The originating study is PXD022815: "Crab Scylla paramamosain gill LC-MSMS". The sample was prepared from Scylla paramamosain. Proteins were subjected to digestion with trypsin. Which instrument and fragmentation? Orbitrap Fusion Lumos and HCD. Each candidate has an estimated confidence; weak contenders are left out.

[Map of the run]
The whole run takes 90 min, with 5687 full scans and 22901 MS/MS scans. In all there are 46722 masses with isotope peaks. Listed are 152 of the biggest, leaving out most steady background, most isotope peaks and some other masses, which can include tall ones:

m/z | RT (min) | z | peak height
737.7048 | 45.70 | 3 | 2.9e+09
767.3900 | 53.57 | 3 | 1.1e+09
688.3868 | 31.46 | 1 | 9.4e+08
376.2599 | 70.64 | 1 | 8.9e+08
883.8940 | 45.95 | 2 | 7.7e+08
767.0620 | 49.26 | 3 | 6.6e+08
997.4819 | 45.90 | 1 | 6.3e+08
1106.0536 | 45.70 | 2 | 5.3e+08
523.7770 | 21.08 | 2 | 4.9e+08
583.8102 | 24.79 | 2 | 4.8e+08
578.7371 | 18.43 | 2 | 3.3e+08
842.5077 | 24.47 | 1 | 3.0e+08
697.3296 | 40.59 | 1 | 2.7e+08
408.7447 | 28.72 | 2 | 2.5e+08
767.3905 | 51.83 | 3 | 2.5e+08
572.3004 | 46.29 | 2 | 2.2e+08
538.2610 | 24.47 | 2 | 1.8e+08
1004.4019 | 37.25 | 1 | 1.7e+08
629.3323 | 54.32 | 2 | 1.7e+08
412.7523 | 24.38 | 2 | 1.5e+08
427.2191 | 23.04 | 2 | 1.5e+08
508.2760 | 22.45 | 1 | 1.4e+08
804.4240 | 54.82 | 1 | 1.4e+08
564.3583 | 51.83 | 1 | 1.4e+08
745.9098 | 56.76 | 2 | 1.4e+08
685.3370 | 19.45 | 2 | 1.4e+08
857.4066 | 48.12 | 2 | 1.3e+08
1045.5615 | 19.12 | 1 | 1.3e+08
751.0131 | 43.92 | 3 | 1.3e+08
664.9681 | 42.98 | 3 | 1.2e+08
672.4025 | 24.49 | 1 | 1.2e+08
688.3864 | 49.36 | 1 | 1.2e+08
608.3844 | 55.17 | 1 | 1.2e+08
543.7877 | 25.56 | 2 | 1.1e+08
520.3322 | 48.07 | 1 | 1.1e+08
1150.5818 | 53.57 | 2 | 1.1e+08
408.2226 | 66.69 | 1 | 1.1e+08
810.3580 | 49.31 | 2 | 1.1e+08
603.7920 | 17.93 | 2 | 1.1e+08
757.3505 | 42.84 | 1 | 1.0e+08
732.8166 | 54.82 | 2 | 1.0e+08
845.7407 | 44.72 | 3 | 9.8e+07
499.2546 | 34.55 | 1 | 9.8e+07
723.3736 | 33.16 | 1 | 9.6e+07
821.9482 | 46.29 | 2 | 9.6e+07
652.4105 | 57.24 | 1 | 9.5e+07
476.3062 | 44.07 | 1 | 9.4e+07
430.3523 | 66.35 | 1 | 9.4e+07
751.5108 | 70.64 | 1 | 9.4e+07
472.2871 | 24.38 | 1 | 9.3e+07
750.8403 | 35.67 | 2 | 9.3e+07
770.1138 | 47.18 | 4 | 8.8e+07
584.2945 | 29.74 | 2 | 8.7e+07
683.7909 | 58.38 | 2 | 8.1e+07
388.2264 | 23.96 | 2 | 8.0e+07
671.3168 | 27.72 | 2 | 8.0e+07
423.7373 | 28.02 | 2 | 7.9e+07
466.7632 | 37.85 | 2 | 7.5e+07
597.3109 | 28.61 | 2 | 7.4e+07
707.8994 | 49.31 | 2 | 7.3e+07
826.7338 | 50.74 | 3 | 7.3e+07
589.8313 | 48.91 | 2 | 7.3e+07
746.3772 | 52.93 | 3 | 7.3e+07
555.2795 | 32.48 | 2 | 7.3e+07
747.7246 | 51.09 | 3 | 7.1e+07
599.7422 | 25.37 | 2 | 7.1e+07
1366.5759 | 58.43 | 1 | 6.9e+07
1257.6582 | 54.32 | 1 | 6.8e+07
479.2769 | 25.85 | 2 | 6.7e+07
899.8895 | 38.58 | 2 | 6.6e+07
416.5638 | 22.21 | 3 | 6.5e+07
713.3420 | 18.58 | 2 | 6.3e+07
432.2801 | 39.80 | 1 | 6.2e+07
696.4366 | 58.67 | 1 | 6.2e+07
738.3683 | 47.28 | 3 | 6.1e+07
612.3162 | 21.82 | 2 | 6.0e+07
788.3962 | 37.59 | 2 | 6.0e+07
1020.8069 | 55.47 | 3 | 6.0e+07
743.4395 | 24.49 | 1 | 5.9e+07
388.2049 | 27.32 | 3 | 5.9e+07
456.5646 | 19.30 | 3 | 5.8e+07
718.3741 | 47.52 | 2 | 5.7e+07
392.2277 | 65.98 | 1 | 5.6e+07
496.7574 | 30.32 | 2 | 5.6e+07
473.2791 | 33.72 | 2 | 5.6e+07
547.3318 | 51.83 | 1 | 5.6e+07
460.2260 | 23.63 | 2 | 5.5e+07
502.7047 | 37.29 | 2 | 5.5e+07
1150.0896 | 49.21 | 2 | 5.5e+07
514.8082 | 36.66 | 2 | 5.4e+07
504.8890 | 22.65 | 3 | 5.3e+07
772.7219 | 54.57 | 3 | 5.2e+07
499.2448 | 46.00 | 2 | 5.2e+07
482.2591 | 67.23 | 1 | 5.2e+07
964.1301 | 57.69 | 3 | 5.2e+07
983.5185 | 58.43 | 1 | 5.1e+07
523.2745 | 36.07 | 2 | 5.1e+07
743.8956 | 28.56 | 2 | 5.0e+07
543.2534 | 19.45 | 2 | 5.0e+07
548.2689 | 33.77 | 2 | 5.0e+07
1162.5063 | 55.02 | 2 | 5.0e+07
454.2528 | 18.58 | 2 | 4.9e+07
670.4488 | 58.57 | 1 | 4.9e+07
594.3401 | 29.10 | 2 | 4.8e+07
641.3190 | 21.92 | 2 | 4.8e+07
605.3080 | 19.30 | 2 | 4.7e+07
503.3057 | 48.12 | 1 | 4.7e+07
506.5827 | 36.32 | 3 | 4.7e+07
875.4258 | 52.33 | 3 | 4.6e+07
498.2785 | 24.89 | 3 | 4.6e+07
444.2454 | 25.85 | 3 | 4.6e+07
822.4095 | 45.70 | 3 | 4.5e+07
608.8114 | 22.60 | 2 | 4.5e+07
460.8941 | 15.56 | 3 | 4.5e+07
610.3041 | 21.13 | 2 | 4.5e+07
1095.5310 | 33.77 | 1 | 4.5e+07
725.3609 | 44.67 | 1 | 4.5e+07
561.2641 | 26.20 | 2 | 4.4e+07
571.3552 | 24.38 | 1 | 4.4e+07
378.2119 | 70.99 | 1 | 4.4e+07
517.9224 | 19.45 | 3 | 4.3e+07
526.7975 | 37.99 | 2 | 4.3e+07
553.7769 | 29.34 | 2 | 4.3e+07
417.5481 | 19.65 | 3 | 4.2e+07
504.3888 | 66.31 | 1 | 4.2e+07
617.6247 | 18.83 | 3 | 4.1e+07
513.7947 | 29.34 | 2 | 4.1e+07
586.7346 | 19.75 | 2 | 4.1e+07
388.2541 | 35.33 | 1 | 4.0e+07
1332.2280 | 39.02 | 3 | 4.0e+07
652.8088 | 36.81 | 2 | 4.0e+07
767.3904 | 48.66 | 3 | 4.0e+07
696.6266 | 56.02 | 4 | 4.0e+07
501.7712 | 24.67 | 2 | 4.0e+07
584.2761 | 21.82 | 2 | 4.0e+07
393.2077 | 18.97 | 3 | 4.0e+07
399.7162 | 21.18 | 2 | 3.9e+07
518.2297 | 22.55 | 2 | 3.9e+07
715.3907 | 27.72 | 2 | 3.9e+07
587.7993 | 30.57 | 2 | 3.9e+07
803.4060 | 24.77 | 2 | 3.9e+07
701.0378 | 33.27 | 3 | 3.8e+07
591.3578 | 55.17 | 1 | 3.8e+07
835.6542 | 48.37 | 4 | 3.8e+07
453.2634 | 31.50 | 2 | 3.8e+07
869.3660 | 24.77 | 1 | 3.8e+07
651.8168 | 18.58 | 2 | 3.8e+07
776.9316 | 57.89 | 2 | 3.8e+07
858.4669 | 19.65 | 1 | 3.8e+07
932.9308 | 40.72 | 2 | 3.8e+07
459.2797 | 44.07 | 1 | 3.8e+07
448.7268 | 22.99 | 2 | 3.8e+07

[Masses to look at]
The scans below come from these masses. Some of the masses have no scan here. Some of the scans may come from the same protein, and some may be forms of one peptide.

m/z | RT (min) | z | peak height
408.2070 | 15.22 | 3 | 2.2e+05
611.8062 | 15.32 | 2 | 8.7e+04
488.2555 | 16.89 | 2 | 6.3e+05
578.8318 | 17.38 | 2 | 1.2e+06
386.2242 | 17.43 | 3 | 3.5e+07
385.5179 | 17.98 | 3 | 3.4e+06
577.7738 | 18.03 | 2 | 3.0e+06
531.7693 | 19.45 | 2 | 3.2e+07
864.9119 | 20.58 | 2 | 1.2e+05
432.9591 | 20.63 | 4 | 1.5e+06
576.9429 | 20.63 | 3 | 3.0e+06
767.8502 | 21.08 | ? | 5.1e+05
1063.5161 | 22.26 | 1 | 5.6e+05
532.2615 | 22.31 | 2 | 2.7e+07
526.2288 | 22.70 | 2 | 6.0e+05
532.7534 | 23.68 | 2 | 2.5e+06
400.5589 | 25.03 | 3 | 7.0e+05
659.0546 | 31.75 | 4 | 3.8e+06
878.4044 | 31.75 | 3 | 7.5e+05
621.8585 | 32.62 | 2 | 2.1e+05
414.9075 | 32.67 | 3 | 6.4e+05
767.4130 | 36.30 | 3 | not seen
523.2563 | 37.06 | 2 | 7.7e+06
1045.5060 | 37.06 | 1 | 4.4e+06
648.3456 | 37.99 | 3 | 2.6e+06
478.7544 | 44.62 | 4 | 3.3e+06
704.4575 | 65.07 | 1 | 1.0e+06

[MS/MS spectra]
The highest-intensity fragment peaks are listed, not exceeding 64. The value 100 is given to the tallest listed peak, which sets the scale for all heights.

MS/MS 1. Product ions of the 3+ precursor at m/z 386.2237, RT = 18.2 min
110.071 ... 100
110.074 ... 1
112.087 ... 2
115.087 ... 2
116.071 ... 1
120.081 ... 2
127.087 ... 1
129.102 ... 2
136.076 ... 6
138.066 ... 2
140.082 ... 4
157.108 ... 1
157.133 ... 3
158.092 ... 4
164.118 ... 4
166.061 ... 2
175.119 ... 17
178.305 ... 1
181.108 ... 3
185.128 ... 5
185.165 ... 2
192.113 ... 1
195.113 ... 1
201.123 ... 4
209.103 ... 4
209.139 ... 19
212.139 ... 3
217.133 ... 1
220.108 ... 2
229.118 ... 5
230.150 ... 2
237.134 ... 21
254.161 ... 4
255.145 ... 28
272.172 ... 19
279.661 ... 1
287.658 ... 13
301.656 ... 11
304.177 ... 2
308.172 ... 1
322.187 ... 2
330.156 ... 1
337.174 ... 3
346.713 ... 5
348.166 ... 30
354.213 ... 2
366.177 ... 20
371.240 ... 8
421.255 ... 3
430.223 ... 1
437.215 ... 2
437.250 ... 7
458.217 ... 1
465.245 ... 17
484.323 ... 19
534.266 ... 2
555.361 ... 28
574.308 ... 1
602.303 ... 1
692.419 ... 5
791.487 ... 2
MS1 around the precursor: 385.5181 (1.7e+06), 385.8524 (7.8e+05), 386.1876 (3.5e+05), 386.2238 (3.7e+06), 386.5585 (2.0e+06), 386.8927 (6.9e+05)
Marked peaks:
imm H	110.071
imm R-NH3	112.087
y1-H2O	157.108
internal-AL-CO	157.133
y1-NH3	158.092
y1	175.119
internal-HA-CO	181.108
internal-AL	185.128
internal-VE-CO	201.123
internal-HA	209.103
a2	209.139
internal-VE	229.118
b2	237.134
y2-H2O	254.161
y2-NH3	255.145
y2	272.172
b5++	301.656
internal-VHA	308.172
internal-HAL	322.187
b6++	337.174
y6++	346.713
b3-H2O	348.166
y3-NH3	354.213
b3	366.177
y3	371.240
internal-VHAL	421.255
internal-EVHA	437.215
a4	437.250
b4	465.245
y4	484.323
y5	555.361
a5	574.308
b5	602.303
y6	692.419
y7	791.487
Matches:
1. HVEVHALVPR (99%)

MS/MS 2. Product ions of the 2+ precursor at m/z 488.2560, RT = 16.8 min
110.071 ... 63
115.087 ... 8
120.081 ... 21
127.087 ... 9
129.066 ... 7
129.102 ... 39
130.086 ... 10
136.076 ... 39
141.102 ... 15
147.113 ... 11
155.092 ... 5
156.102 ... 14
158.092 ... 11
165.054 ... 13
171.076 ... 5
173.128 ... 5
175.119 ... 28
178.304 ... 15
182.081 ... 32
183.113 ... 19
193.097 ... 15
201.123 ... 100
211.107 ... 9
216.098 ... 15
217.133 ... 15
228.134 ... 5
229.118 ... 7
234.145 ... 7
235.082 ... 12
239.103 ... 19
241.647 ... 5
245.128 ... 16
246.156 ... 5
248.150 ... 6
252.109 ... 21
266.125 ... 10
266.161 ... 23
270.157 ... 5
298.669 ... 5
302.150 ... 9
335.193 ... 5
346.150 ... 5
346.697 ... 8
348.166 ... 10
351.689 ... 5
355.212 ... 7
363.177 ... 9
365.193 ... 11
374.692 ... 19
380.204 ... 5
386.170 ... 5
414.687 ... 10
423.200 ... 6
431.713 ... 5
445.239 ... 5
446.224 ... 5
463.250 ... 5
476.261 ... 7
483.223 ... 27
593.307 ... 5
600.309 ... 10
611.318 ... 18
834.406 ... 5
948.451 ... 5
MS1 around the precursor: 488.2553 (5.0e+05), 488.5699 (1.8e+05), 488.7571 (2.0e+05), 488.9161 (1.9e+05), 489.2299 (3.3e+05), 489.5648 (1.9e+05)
Marked peaks:
imm H	110.071
imm F	120.081
imm Y	136.076
y1	182.081
b2-NH3	211.107
b2	228.134
y2	239.103
internal-PFG	302.150
b3-NH3	348.166
b3	365.193
y6++	374.692
internal-NHK	380.204
y3	386.170
y7-NH3++	423.200
y7++	431.713
b4-NH3	476.261
y4	483.223
y5	611.318
Matches:
1. LNHKPFGY (99%)

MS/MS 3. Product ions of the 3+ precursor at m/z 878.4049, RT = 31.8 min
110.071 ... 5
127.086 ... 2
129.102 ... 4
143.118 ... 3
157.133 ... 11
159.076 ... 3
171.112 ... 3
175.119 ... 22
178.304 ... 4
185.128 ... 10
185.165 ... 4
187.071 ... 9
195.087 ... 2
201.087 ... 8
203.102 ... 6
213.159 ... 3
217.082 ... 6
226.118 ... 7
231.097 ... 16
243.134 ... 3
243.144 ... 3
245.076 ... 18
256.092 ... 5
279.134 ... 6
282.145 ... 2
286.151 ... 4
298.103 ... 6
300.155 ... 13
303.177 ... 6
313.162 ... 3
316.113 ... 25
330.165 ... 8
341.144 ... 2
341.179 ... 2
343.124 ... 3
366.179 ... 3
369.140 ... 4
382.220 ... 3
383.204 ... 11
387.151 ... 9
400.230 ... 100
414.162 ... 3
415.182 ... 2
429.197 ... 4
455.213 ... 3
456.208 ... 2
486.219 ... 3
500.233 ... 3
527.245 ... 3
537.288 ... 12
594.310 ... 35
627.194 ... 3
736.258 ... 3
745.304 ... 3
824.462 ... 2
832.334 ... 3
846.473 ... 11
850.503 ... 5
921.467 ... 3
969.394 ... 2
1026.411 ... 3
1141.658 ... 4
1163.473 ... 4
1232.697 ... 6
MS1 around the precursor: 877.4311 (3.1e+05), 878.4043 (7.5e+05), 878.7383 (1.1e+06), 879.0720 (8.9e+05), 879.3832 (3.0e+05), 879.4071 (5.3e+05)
Marked peaks:
imm H	110.071
internal-AV-CO	143.118
a2	157.133
internal-AS	159.076
internal-AV	171.112
y1	175.119
b2	185.128
internal-LV-CO	185.165
internal-AD	187.071
internal-HG	195.087
internal-EA	201.087
internal-LV	213.159
internal-SE	217.082
internal-PQ	226.118
internal-EL	243.134
internal-DE	245.076
b3-H2O	282.145
y2-NH3	286.151
internal-ADE-H2O	298.103
b3	300.155
y2	303.177
internal-ADE	316.113
internal-SEL	330.165
internal-LDH	366.179
y3-H2O	382.220
y3-NH3	383.204
internal-ADEA	387.151
y3	400.230
internal-DEAV	415.182
b4	429.197
b5	500.233
y4	537.288
y5	594.310
y6	745.304
y7	832.334
y8	969.394
y9	1026.411
y10	1163.473
Matches:
1. LADEAVASGSELVLDHGHSC[Trioxidation]GHPQR (90%)

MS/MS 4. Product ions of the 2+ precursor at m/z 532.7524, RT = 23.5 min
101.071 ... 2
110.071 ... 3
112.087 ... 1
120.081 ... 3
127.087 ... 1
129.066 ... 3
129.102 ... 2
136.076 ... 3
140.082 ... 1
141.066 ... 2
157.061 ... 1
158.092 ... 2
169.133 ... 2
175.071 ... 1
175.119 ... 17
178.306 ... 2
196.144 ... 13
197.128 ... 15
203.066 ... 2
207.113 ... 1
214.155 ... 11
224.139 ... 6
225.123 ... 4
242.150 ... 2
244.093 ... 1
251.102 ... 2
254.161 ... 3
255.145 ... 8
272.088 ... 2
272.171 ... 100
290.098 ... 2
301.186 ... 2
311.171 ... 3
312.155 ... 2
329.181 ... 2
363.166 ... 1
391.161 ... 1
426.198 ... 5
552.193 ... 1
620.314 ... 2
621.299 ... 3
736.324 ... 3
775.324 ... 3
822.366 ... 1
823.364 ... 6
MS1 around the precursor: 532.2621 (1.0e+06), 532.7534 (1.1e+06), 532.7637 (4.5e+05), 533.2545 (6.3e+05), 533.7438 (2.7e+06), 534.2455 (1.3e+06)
Marked peaks:
a1	101.071
imm R-NH3	112.087
imm F	120.081
y1-NH3	158.092
internal-SN[Deamidated]-CO	175.071
y1	175.119
internal-SN[Deamidated]	203.066
a2	214.155
b2-H2O	224.139
b2-NH3	225.123
b2	242.150
y2-H2O	254.161
y2-NH3	255.145
internal-SN[Deamidated]S-H2O	272.088
y2	272.171
internal-SN[Deamidated]S	290.098
a3	301.186
b3-H2O	311.171
b3-NH3	312.155
b3	329.181
b4-H2O	426.198
y5	621.299
y6	736.324
b7-H2O	775.324
y7	823.364
Matches:
1. QLSN[Deamidated]SFDPR (99%)

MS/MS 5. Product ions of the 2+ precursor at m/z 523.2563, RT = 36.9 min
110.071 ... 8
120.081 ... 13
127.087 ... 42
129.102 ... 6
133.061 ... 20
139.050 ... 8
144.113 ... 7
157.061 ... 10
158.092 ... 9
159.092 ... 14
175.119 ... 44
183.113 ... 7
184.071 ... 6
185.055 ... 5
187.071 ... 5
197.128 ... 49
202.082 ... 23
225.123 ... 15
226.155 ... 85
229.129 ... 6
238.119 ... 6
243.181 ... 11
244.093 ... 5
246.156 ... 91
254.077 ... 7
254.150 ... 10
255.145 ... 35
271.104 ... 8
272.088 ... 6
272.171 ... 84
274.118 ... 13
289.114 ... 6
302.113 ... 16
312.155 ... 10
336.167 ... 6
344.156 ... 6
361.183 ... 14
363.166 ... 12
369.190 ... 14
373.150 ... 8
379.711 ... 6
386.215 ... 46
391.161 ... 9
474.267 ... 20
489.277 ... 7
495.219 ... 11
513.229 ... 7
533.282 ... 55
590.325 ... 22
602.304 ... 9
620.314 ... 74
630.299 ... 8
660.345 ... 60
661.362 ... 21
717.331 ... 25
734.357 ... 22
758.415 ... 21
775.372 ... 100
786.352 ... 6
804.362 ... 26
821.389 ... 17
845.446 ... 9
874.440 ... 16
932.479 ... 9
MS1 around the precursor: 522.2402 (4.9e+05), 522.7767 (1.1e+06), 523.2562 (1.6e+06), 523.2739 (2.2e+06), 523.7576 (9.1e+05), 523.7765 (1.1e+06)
Marked peaks:
imm F	120.081
y1-NH3	158.092
y1	175.119
internal-SN-H2O	184.071
a2	197.128
internal-SN	202.082
b2	225.123
y2-NH3	255.145
internal-SNS-H2O	271.104
y2	272.171
internal-SNS	289.114
b3	312.155
y3-NH3	369.190
y3	386.215
b5-H2O	495.219
b5	513.229
y4	533.282
y5-H2O	602.304
y5	620.314
y6-NH3	717.331
y6	734.357
y7-NH3	804.362
y7	821.389
Matches:
1. [Gln->pyro-Glu]-QLSNSFNPR (99%)
Likely co-fragmented peptide: LSSPATLNSR [z=2] - y4 489.277, y5 590.325, y6 661.362, y7 758.415, y8 845.446, y9 932.479

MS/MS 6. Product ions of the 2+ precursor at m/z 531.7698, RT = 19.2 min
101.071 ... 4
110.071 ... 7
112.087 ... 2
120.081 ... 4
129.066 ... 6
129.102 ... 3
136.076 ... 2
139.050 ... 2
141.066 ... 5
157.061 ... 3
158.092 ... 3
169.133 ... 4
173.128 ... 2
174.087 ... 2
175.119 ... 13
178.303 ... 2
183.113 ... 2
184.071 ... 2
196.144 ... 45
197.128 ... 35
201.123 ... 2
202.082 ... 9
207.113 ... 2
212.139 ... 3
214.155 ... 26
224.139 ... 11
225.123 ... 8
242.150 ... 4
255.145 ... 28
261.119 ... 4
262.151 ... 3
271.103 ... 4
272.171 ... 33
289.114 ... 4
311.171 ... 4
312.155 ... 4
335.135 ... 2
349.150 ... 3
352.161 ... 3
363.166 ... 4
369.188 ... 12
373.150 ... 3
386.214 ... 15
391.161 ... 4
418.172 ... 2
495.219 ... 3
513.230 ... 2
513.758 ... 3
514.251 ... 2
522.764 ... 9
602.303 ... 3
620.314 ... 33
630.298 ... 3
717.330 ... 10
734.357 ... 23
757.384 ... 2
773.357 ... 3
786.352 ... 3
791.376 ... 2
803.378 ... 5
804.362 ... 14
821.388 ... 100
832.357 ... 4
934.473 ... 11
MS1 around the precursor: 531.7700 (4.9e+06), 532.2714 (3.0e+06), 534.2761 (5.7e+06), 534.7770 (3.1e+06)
Against scan 5, the neutral mass is about 17.03 Da heavier. Recurring here: that scan's y1, y2, y3, y5, y6 and y7. Shifted by that mass: that scan's b2 to 242.150.
Marked peaks:
a1	101.071
imm R-NH3	112.087
imm F	120.081
y1-NH3	158.092
internal-LS-CO	173.128
internal-SN-CO	174.087
y1	175.119
internal-LS-H2O	183.113
internal-SN-H2O	184.071
internal-LS	201.123
internal-SN	202.082
a2	214.155
b2-H2O	224.139
b2-NH3	225.123
b2	242.150
y2-NH3	255.145
internal-SNS-H2O	271.103
y2	272.171
internal-SNS	289.114
b3-H2O	311.171
b3-NH3	312.155
internal-NSF	349.150
y3-NH3	369.188
y3	386.214
b5-NH3	513.230
precursor-H2O++	522.764
y5-H2O	602.303
y5	620.314
y6-NH3	717.330
y6	734.357
b7-H2O	773.357
y7-H2O	803.378
y7-NH3	804.362
y7	821.388
y8	934.473
Matches:
1. QLSNSFNPR (99%)

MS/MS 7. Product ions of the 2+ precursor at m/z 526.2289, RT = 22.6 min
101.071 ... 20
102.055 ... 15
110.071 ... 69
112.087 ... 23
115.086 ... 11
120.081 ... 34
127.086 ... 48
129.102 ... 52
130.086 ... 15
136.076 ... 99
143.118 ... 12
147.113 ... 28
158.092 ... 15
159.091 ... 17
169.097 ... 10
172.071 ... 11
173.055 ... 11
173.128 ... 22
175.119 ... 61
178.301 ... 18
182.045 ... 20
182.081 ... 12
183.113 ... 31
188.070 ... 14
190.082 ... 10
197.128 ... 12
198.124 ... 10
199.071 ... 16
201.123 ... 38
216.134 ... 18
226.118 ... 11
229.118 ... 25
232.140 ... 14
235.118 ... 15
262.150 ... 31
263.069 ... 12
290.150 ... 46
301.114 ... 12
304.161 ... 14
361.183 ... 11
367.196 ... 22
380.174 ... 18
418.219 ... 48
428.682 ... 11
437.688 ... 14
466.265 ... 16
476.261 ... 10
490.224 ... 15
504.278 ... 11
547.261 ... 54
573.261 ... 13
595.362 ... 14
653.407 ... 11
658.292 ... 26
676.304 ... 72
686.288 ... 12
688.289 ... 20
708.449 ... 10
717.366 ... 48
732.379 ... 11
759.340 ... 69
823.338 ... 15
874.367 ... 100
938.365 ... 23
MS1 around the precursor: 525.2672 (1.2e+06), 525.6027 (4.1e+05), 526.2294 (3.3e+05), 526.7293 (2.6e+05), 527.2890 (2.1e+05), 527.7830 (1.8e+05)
Marked peaks:
imm E	102.055
imm R-NH3	112.087
imm W	159.091
a2	201.123
b2	229.118
y3	418.219
y4	547.261
y5-H2O	658.292
y5	676.304
y6-CH4SO	759.340
y6	823.338
y7-CH4SO	874.367
y7	938.365
Matches:
1. LDM[Oxidation]EEGRW (99%)

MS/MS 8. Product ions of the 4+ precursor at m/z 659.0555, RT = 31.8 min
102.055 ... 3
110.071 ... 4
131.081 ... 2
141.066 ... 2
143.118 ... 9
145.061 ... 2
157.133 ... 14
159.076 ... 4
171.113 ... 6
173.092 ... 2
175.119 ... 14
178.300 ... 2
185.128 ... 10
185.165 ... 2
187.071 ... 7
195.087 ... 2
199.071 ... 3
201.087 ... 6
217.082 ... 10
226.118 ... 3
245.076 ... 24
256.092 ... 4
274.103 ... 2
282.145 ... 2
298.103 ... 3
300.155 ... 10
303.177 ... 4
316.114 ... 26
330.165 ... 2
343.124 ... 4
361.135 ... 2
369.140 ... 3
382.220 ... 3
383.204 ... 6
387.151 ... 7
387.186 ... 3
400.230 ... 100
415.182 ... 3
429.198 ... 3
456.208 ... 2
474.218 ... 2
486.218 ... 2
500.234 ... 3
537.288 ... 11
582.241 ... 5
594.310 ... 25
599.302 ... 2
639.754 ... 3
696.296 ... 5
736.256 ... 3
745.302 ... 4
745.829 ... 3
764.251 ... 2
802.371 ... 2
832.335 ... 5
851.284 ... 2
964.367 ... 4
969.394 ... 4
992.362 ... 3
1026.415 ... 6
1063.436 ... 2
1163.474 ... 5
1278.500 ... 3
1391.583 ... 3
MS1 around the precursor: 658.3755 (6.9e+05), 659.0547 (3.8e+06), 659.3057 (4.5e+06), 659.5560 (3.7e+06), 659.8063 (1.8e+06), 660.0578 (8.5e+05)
Same neutral mass as scan 3, in a different charge state and at about the same time. Recurring here: that scan's y3, y4, y5, y6, y7, y8, y9 and y10.
Marked peaks:
imm E	102.055
imm H	110.071
internal-AS-CO	131.081
internal-AS-H2O	141.066
internal-AV-CO	143.118
internal-SG	145.061
a2	157.133
internal-AS	159.076
internal-AV	171.113
internal-EA-CO	173.092
y1	175.119
b2	185.128
internal-AD	187.071
internal-HG	195.087
internal-SE-H2O	199.071
internal-EA	201.087
internal-SE	217.082
internal-PQ	226.118
internal-DE	245.076
internal-GSE-H2O	256.092
internal-GSE	274.103
b3-H2O	282.145
internal-ADE-H2O	298.103
b3	300.155
y2	303.177
internal-ADE	316.114
internal-SEL	330.165
internal-SGSE	361.135
y3-H2O	382.220
y3-NH3	383.204
internal-ADEA	387.151
internal-GSEL	387.186
y3	400.230
internal-DEAV	415.182
b4	429.198
b5	500.234
y4	537.288
y10++	582.241
y5	594.310
b6	599.302
y11++	639.754
y12++	696.296
y6	745.302
y13++	745.829
y14++	802.371
y7	832.335
y8	969.394
y9	1026.415
y10	1163.474
y11	1278.500
y12	1391.583
Matches:
1. LADEAVASGSELVLDHGHSC[Trioxidation]GHPQR (90%)

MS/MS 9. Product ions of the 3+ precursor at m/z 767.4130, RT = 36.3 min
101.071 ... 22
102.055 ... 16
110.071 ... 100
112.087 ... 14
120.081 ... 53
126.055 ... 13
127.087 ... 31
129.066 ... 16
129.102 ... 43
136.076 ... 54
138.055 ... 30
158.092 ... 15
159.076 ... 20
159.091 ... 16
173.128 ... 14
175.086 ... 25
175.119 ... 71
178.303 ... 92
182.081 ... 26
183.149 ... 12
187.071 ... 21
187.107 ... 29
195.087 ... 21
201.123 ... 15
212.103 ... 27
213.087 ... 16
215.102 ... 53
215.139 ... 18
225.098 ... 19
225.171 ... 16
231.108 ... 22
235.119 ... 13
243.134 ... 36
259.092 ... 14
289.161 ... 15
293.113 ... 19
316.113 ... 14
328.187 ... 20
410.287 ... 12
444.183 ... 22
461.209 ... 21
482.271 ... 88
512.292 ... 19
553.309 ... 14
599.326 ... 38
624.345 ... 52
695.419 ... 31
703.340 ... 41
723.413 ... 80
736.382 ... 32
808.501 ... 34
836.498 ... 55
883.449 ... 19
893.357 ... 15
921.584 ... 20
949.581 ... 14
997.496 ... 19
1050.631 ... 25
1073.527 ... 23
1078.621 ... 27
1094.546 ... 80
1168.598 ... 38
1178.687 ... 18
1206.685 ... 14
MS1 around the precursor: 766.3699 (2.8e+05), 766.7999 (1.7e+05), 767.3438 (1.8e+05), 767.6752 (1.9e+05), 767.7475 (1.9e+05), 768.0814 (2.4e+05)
Marked peaks:
imm Q	101.071
imm E	102.055
imm H	110.071
imm R-NH3	112.087
imm F	120.081
b2-NH3++	127.087
y1-NH3	158.092
internal-N[Deamidated]A-CO	159.076
internal-TV-CO	173.128
y1	175.119
internal-N[Deamidated]A	187.071
internal-TV	201.123
internal-PN	212.103
internal-PN[Deamidated]	213.087
internal-LE-CO	215.139
internal-HS	225.098
internal-LE	243.134
b4	482.271
y4	512.292
b5	553.309
y5	599.326
b6	624.345
a7	695.419
b7	723.413
y6	736.382
a8	808.501
b8	836.498
y7	883.449
a9	921.584
b9	949.581
y8	997.496
a10	1050.631
b10	1078.621
y9	1094.546
a11	1178.687
b11	1206.685
Matches:
1. RIPN[Deamidated]AAVLLEQPNFHSHTVR (98%)

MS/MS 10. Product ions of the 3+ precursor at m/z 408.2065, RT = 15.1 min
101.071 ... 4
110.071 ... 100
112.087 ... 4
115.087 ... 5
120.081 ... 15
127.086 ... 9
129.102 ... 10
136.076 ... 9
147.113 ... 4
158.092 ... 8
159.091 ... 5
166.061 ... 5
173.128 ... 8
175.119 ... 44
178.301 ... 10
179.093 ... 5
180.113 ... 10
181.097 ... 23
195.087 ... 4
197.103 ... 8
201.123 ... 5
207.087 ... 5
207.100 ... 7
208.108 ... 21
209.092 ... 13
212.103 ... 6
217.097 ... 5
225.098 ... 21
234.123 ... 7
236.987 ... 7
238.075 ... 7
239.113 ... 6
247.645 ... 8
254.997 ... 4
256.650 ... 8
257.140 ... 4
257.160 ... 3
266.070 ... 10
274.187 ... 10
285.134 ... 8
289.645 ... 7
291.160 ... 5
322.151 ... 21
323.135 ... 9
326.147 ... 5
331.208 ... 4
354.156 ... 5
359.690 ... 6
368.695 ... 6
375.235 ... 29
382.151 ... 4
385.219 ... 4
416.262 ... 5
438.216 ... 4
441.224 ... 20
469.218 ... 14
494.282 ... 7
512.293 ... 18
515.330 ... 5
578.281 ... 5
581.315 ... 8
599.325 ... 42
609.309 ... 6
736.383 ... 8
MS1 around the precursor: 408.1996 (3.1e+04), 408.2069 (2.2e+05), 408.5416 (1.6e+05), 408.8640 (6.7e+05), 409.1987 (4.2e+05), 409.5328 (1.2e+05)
Relative to scan 9, the neutral mass is about 1077.62 Da lighter. Recurring here: that scan's y1, y4, y5 and y6.
Marked peaks:
a1	101.071
imm H	110.071
imm R-NH3	112.087
imm F	120.081
y1-NH3	158.092
internal-TV-CO	173.128
y1	175.119
internal-HS-CO	197.103
internal-TV	201.123
internal-HS-H2O	207.087
b2-H2O	208.108
b2-NH3	209.092
internal-PN	212.103
internal-HS	225.098
internal-HT	239.113
y4-H2O++	247.645
y4++	256.650
internal-FH-CO	257.140
y2-NH3	257.160
y2	274.187
internal-FH	285.134
y5-H2O++	291.160
b3-H2O	322.151
b3-NH3	323.135
internal-SHT	326.147
y6-H2O++	359.690
y6++	368.695
y3	375.235
b4-H2O	469.218
y4-H2O	494.282
y4	512.293
y5-H2O	581.315
y5	599.325
y6	736.383
Matches:
1. QPNFHSHTVR (99%)

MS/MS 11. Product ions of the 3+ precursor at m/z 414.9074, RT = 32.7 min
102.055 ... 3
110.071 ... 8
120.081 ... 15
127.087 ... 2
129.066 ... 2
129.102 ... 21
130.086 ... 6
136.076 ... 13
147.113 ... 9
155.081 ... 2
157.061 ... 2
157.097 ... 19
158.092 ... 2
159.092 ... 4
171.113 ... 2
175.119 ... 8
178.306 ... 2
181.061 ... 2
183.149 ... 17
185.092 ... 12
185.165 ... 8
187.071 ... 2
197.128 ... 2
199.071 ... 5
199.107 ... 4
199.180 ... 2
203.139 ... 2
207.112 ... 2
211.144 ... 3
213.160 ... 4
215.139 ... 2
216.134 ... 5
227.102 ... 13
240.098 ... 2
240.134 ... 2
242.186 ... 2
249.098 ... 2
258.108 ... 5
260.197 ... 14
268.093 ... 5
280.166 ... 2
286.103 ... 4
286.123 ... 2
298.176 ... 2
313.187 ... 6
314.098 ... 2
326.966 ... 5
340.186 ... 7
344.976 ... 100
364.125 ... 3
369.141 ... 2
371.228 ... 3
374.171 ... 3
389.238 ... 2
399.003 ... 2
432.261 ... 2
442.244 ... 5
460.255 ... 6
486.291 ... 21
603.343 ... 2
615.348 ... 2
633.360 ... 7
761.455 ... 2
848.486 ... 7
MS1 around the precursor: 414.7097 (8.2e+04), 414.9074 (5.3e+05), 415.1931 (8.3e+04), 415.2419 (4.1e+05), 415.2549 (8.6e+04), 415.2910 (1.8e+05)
Marked peaks:
imm E	102.055
imm F	120.081
y1-H2O	129.102
y1-NH3	130.086
y1	147.113
a2	157.097
b2	185.092
y2-H2O	242.186
y2	260.197
b3-H2O	280.166
b3	298.176
internal-PSK	313.187
internal-PEL	340.186
y3-H2O	371.228
internal-FPE	374.171
y3	389.238
internal-PSKF	460.255
y4	486.291
y5-H2O	615.348
y5	633.360
y6	761.455
y7	848.486
Matches:
1. SPIPSKFPELK (99%)

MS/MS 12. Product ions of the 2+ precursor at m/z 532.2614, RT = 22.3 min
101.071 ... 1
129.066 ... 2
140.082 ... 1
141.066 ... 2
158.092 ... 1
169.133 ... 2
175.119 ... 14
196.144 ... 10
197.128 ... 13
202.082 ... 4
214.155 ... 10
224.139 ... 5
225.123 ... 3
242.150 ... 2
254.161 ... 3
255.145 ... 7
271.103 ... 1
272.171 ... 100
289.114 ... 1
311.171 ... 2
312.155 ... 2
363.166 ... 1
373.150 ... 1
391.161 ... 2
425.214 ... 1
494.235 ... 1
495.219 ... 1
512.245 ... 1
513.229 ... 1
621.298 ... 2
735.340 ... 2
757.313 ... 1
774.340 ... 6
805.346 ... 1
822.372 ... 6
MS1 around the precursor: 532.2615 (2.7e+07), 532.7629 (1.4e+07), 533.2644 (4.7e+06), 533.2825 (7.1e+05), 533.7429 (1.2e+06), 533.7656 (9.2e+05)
Against scan 4, this peptide measures about 0.98 Da lighter. Shared peaks include that scan's b2, y1, y2 and y5. Shifted by that mass: that scan's y6 to 735.340, y7 to 822.372.
Marked peaks:
a1	101.071
y1-NH3	158.092
y1	175.119
internal-SN	202.082
a2	214.155
b2-H2O	224.139
b2-NH3	225.123
b2	242.150
y2-H2O	254.161
y2-NH3	255.145
internal-SNS-H2O	271.103
y2	272.171
internal-SNS	289.114
b3-H2O	311.171
b3-NH3	312.155
b4-H2O	425.214
b5-H2O	512.245
b5-NH3	513.229
y5	621.298
y6	735.340
b7-H2O	774.340
y7-NH3	805.346
y7	822.372
Matches:
1. QLSNSFDPR (99%)

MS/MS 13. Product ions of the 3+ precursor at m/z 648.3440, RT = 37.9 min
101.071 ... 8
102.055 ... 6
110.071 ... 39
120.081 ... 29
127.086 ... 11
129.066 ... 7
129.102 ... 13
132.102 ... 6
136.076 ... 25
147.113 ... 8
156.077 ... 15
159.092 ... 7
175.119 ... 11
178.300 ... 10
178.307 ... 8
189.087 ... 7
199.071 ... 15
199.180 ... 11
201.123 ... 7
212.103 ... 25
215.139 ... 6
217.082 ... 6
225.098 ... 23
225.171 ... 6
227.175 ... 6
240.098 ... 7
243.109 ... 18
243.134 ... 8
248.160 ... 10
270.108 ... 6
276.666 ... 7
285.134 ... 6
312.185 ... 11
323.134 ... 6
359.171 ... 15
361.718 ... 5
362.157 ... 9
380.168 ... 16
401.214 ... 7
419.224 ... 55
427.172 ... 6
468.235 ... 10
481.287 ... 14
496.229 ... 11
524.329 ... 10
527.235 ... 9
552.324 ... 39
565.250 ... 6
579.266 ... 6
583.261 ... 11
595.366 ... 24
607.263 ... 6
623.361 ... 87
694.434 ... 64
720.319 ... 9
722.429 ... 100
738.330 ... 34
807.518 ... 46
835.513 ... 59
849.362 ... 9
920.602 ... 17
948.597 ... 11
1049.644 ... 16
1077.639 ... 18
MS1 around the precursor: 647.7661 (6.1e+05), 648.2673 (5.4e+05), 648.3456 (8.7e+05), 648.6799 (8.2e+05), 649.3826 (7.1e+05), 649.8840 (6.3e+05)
Marked peaks:
imm Q	101.071
imm E	102.055
imm H	110.071
imm F	120.081
b2-NH3++	127.086
y1	156.077
b3-H2O++	175.119
internal-LL-CO	199.180
internal-PN	212.103
internal-LE-CO	215.139
y2-H2O	225.098
internal-LL	227.175
y2	243.109
internal-LE	243.134
b5++	276.666
internal-FH	285.134
b6++	312.185
internal-PNF	359.171
b7++	361.718
y3-H2O	362.157
y3	380.168
b4	481.287
internal-PNFH	496.229
a5	524.329
y4	527.235
b5	552.324
internal-PNFHS	583.261
a6	595.366
b6	623.361
a7	694.434
y6-H2O	720.319
b7	722.429
y6	738.330
a8	807.518
b8	835.513
y7-NH3	849.362
a9	920.602
b9	948.597
a10	1049.644
b10	1077.639
Matches:
1. RIPNAAVLLEQPNFHSH (99%)

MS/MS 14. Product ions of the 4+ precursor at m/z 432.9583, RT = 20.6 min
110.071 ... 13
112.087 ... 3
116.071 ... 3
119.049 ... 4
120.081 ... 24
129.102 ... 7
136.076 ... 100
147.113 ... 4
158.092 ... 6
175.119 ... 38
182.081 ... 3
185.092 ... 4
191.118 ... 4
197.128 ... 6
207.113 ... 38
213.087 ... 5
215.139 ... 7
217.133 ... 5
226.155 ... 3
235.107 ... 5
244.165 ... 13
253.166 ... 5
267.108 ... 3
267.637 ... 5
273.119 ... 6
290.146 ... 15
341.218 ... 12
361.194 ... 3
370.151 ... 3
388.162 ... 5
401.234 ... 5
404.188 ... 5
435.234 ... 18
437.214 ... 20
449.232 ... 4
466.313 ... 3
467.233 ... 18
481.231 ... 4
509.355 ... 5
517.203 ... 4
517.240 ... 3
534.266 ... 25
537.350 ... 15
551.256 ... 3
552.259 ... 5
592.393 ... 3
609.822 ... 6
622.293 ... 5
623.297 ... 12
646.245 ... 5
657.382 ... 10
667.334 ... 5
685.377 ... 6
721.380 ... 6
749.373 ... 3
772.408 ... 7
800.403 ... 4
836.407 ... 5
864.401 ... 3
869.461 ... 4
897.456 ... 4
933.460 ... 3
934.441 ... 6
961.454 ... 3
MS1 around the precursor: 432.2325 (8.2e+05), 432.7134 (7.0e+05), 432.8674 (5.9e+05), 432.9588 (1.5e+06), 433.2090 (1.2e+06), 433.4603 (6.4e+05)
Marked peaks:
imm R-NH3	112.087
imm F	120.081
imm Y	136.076
y1-NH3	158.092
y1	175.119
internal-PD-CO	185.092
a2	207.113
internal-PD	213.087
b2	235.107
y4++	267.637
y2-NH3	273.119
y2	290.146
y3	437.214
y4-NH3	517.240
y4	534.266
y8-CH4SO	934.441
Matches:
1. AYPDKRPM[Oxidation]GYPFDR (90%)

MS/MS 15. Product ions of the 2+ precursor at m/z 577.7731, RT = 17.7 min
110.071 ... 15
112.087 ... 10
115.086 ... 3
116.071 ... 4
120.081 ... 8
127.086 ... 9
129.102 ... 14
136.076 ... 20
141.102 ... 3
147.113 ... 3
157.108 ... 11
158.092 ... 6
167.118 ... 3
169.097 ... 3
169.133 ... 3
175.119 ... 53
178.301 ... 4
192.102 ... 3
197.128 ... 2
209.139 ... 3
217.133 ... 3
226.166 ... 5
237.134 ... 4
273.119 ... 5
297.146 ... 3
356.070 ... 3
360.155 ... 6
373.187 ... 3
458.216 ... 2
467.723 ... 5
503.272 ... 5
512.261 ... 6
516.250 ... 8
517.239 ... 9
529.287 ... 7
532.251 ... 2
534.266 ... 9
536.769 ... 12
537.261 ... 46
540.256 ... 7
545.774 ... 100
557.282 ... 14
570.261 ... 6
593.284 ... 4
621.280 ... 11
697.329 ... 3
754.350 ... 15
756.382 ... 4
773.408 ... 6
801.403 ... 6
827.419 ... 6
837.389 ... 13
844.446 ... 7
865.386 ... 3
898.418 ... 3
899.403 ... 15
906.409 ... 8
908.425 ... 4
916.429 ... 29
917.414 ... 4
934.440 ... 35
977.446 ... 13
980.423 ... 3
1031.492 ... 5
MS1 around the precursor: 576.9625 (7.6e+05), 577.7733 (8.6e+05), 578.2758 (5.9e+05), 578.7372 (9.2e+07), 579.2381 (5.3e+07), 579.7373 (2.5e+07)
Marked peaks:
imm R-NH3	112.087
imm F	120.081
imm Y	136.076
y1-H2O	157.108
y1-NH3	158.092
y1	175.119
a2	226.166
b2-NH3	237.134
y2-NH3	273.119
internal-PFD	360.155
b4	458.216
y4-H2O	516.250
y4-NH3	517.239
y4	534.266
precursor-CH4SO++	545.774
b5-CH4SO	557.282
a5	593.284
b5	621.280
y5	697.329
y6	754.350
b7-CH4SO	801.403
y7-CH4SO	837.389
b8-CH4SO	916.429
y8-CH4SO	934.440
b8	980.423
Matches:
1. RPM[Oxidation]GYPFDR (99%)

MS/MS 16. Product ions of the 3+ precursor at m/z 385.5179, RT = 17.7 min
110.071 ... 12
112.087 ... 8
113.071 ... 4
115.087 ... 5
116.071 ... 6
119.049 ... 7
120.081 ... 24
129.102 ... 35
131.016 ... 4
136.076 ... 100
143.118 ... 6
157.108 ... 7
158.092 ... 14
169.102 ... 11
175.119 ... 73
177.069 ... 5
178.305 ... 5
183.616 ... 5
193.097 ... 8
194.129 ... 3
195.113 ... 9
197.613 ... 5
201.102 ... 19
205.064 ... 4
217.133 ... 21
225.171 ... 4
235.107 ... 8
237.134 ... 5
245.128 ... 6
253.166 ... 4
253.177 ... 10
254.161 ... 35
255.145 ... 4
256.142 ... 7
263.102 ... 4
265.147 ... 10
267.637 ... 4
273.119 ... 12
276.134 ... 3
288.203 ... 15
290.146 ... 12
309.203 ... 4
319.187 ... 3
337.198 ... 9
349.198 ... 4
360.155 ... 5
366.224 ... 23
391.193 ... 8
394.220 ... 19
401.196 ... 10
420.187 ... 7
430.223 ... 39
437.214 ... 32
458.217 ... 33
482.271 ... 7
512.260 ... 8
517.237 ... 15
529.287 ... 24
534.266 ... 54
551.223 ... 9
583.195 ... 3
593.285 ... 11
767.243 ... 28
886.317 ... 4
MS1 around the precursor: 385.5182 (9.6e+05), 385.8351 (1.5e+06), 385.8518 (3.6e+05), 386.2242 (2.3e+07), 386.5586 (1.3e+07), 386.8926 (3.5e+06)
The same neutral mass as scan 15, in a different charge state and at about the same time. Recurring here: that scan's b4, y1 and y4.
Marked peaks:
imm R-NH3	112.087
imm F	120.081
imm Y	136.076
y1-H2O	157.108
y1-NH3	158.092
y1	175.119
internal-M[Oxidation]G-CO	177.069
b3++	201.102
internal-M[Oxidation]G	205.064
internal-PF-CO	217.133
internal-FD-CO	235.107
b2-NH3	237.134
internal-PF	245.128
b2	254.161
internal-FD	263.102
y4++	267.637
y2-NH3	273.119
y2	290.146
b3-CH4SO	337.198
internal-PFD	360.155
b4-CH4SO	394.220
b3	401.196
y3-NH3	420.187
a4	430.223
y3	437.214
b4	458.217
y4-NH3	517.237
y4	534.266
Matches:
1. RPM[Oxidation]GYPFDR (99%)

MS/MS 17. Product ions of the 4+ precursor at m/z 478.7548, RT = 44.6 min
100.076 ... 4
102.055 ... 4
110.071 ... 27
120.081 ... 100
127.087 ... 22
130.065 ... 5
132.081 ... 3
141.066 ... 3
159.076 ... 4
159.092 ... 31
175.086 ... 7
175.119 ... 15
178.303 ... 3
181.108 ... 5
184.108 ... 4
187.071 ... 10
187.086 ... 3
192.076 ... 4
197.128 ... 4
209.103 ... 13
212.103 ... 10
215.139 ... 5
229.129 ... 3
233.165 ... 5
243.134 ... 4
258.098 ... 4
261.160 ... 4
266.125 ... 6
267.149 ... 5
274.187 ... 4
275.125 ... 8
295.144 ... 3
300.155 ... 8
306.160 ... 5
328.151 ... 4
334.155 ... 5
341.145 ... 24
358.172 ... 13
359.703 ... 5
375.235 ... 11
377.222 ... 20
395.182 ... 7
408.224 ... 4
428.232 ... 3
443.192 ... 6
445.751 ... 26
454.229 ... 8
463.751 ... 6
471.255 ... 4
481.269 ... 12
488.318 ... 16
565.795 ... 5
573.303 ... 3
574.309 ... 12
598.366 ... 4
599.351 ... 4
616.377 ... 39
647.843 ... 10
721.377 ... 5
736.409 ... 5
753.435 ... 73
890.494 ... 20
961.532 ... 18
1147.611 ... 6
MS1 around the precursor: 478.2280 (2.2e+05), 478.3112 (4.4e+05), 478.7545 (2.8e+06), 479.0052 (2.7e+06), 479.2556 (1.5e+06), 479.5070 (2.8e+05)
Marked peaks:
imm E	102.055
imm H	110.071
imm F	120.081
internal-GE-CO	159.076
imm W	159.092
y1	175.119
internal-AH-CO	181.108
internal-GE	187.071
internal-LT-H2O	197.128
internal-AH	209.103
b2-NH3	212.103
internal-LT	215.139
b2	229.129
internal-LF-CO	233.165
internal-EL	243.134
internal-LF	261.160
internal-HQ	266.125
internal-FF-CO	267.149
y2	274.187
internal-HH	275.125
internal-FF	295.144
internal-GEL	300.155
internal-FW-CO	306.160
internal-FW	334.155
b3-NH3	341.145
b3	358.172
y3	375.235
y6++	377.222
internal-WAH	395.182
y7++	445.751
b4-NH3	454.229
b4	471.255
y8++	481.269
y4	488.318
y9-NH3++	565.795
y9++	574.309
y5-H2O	598.366
y5-NH3	599.351
y5	616.377
y10++	647.843
y11++	721.377
y6-NH3	736.409
y6	753.435
y7	890.494
y8	961.532
y9	1147.611
Matches:
1. [Carbamyl]-KGELFFWAHHQLTVR (80%)
2. K[Carbamyl]GELFFWAHHQLTVR (10%)
Same sequence; the site is what is uncertain.

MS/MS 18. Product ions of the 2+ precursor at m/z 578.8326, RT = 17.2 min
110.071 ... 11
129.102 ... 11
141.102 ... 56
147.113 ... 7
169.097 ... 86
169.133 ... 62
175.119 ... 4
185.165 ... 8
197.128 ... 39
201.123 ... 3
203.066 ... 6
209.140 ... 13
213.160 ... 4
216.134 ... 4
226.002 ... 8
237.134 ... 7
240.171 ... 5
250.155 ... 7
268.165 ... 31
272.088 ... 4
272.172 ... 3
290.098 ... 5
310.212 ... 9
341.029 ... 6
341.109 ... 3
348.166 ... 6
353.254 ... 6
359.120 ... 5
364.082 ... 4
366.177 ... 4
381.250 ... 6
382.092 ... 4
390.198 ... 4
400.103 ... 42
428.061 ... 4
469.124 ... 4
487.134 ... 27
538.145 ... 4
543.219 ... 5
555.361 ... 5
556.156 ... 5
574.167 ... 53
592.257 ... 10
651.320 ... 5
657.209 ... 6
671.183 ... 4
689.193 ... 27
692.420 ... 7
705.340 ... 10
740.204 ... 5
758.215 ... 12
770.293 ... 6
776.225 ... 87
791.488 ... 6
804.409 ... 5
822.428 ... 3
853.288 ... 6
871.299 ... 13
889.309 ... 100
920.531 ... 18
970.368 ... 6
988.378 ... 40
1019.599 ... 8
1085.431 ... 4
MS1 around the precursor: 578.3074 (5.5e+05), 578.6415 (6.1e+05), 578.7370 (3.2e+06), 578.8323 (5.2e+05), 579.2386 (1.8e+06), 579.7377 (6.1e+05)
The same neutral mass as scan 1, in a different charge state. Recurring here: scan 1's b2, b3, y1, y2, y5, y6 and y7.
Marked peaks:
imm H	110.071
y1	175.119
a2	209.140
b2	237.134
y2	272.172
b3-H2O	348.166
b3	366.177
y5	555.361
y6	692.420
y7	791.488
y8	920.531
y9	1019.599
Matches:
1. HVEVHALVPR (90%)

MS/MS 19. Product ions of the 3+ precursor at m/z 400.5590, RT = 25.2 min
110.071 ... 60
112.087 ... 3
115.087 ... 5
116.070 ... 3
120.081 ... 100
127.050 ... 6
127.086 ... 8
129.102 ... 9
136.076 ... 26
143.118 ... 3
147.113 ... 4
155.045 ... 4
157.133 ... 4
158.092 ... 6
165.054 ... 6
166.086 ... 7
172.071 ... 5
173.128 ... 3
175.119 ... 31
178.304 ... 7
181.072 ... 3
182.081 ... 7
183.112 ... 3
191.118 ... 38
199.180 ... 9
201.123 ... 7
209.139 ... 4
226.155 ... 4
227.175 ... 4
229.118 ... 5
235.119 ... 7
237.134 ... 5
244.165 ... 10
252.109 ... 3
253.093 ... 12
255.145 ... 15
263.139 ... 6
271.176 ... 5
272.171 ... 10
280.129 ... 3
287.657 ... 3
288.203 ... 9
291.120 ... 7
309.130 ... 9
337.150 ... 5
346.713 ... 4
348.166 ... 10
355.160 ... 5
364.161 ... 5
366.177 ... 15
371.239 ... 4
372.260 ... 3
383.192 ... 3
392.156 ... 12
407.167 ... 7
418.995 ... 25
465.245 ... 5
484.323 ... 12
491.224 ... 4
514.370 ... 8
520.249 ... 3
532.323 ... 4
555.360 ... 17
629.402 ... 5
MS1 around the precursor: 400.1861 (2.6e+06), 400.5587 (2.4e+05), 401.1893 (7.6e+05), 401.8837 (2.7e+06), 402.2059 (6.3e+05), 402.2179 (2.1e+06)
Marked peaks: -
Matches: unidentified

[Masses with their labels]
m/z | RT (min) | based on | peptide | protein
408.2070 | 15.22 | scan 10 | QPNFHSHTVR | Tyrosinase copper-binding domain-containing protein (A0AAW0UDF1)
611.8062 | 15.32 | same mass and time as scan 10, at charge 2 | QPNFHSHTVR | Tyrosinase copper-binding domain-containing protein (A0AAW0UDF1)
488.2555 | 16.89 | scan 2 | LNHKPFGY | Tyrosinase copper-binding domain-containing protein (A0AAW0UDF1)
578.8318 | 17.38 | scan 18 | HVEVHALVPR | Tyrosinase copper-binding domain-containing protein (A0AAW0UDF1)
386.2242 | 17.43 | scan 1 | HVEVHALVPR | Tyrosinase copper-binding domain-containing protein (A0AAW0UDF1)
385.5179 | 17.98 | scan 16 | RPM[Oxidation]GYPFDR | a variant or close relative of Tyrosinase copper-binding domain-containing protein (A0AAW0UDF1)
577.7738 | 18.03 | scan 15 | RPM[Oxidation]GYPFDR | a variant or close relative of Tyrosinase copper-binding domain-containing protein (A0AAW0UDF1)
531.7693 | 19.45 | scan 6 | QLSNSFNPR | a variant or close relative of Tyrosinase copper-binding domain-containing protein (A0AAW0UDF1)
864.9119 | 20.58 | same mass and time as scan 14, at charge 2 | AYPDKRPM[Oxidation]GYPFDR | a variant or close relative of Tyrosinase copper-binding domain-containing protein (A0AAW0UDF1)
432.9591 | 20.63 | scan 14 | AYPDKRPM[Oxidation]GYPFDR | a variant or close relative of Tyrosinase copper-binding domain-containing protein (A0AAW0UDF1)
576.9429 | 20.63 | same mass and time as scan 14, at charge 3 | AYPDKRPM[Oxidation]GYPFDR | a variant or close relative of Tyrosinase copper-binding domain-containing protein (A0AAW0UDF1)
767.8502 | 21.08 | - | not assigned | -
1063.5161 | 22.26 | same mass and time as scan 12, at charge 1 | QLSNSFDPR | Tyrosinase copper-binding domain-containing protein (A0AAW0UDF1)
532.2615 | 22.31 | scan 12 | QLSNSFDPR | Tyrosinase copper-binding domain-containing protein (A0AAW0UDF1)
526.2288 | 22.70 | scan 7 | LDM[Oxidation]EEGRW | Tyrosinase copper-binding domain-containing protein (A0AAW0UDF1)
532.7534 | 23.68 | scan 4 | QLSN[Deamidated]SFDPR | Tyrosinase copper-binding domain-containing protein (A0AAW0UDF1)
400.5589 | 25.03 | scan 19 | not assigned | -
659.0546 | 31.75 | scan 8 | LADEAVASGSELVLDHGHSC[Trioxidation]GHPQR | Tyrosinase copper-binding domain-containing protein (A0AAW0UDF1)
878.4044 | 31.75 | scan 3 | LADEAVASGSELVLDHGHSC[Trioxidation]GHPQR | Tyrosinase copper-binding domain-containing protein (A0AAW0UDF1)
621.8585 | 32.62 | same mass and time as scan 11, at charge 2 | SPIPSKFPELK | a variant or close relative of Tyrosinase copper-binding domain-containing protein (A0AAW0UDF1)
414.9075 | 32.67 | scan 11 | SPIPSKFPELK | a variant or close relative of Tyrosinase copper-binding domain-containing protein (A0AAW0UDF1)
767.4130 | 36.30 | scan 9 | RIPN[Deamidated]AAVLLEQPNFHSHTVR | Tyrosinase copper-binding domain-containing protein (A0AAW0UDF1)
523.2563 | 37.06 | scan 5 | [Gln->pyro-Glu]-QLSNSFNPR | a variant or close relative of Tyrosinase copper-binding domain-containing protein (A0AAW0UDF1)
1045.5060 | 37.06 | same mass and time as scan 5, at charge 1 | [Gln->pyro-Glu]-QLSNSFNPR | a variant or close relative of Tyrosinase copper-binding domain-containing protein (A0AAW0UDF1)
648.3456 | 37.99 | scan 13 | RIPNAAVLLEQPNFHSH | Tyrosinase copper-binding domain-containing protein (A0AAW0UDF1)
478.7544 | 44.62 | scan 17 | [Carbamyl]-KGELFFWAHHQLTVR (site uncertain) | Tyrosinase copper-binding domain-containing protein (A0AAW0UDF1)
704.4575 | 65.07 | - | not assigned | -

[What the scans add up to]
- Scans 1, 2, 3, 4, 5, 6, 7, 8, 9, 10, 11, 12, 13, 14, 15, 16, 17 and 18: 13 peptides of Tyrosinase copper-binding domain-containing protein (O3P69_004988, A0AAW0UDF1) or of its close relatives.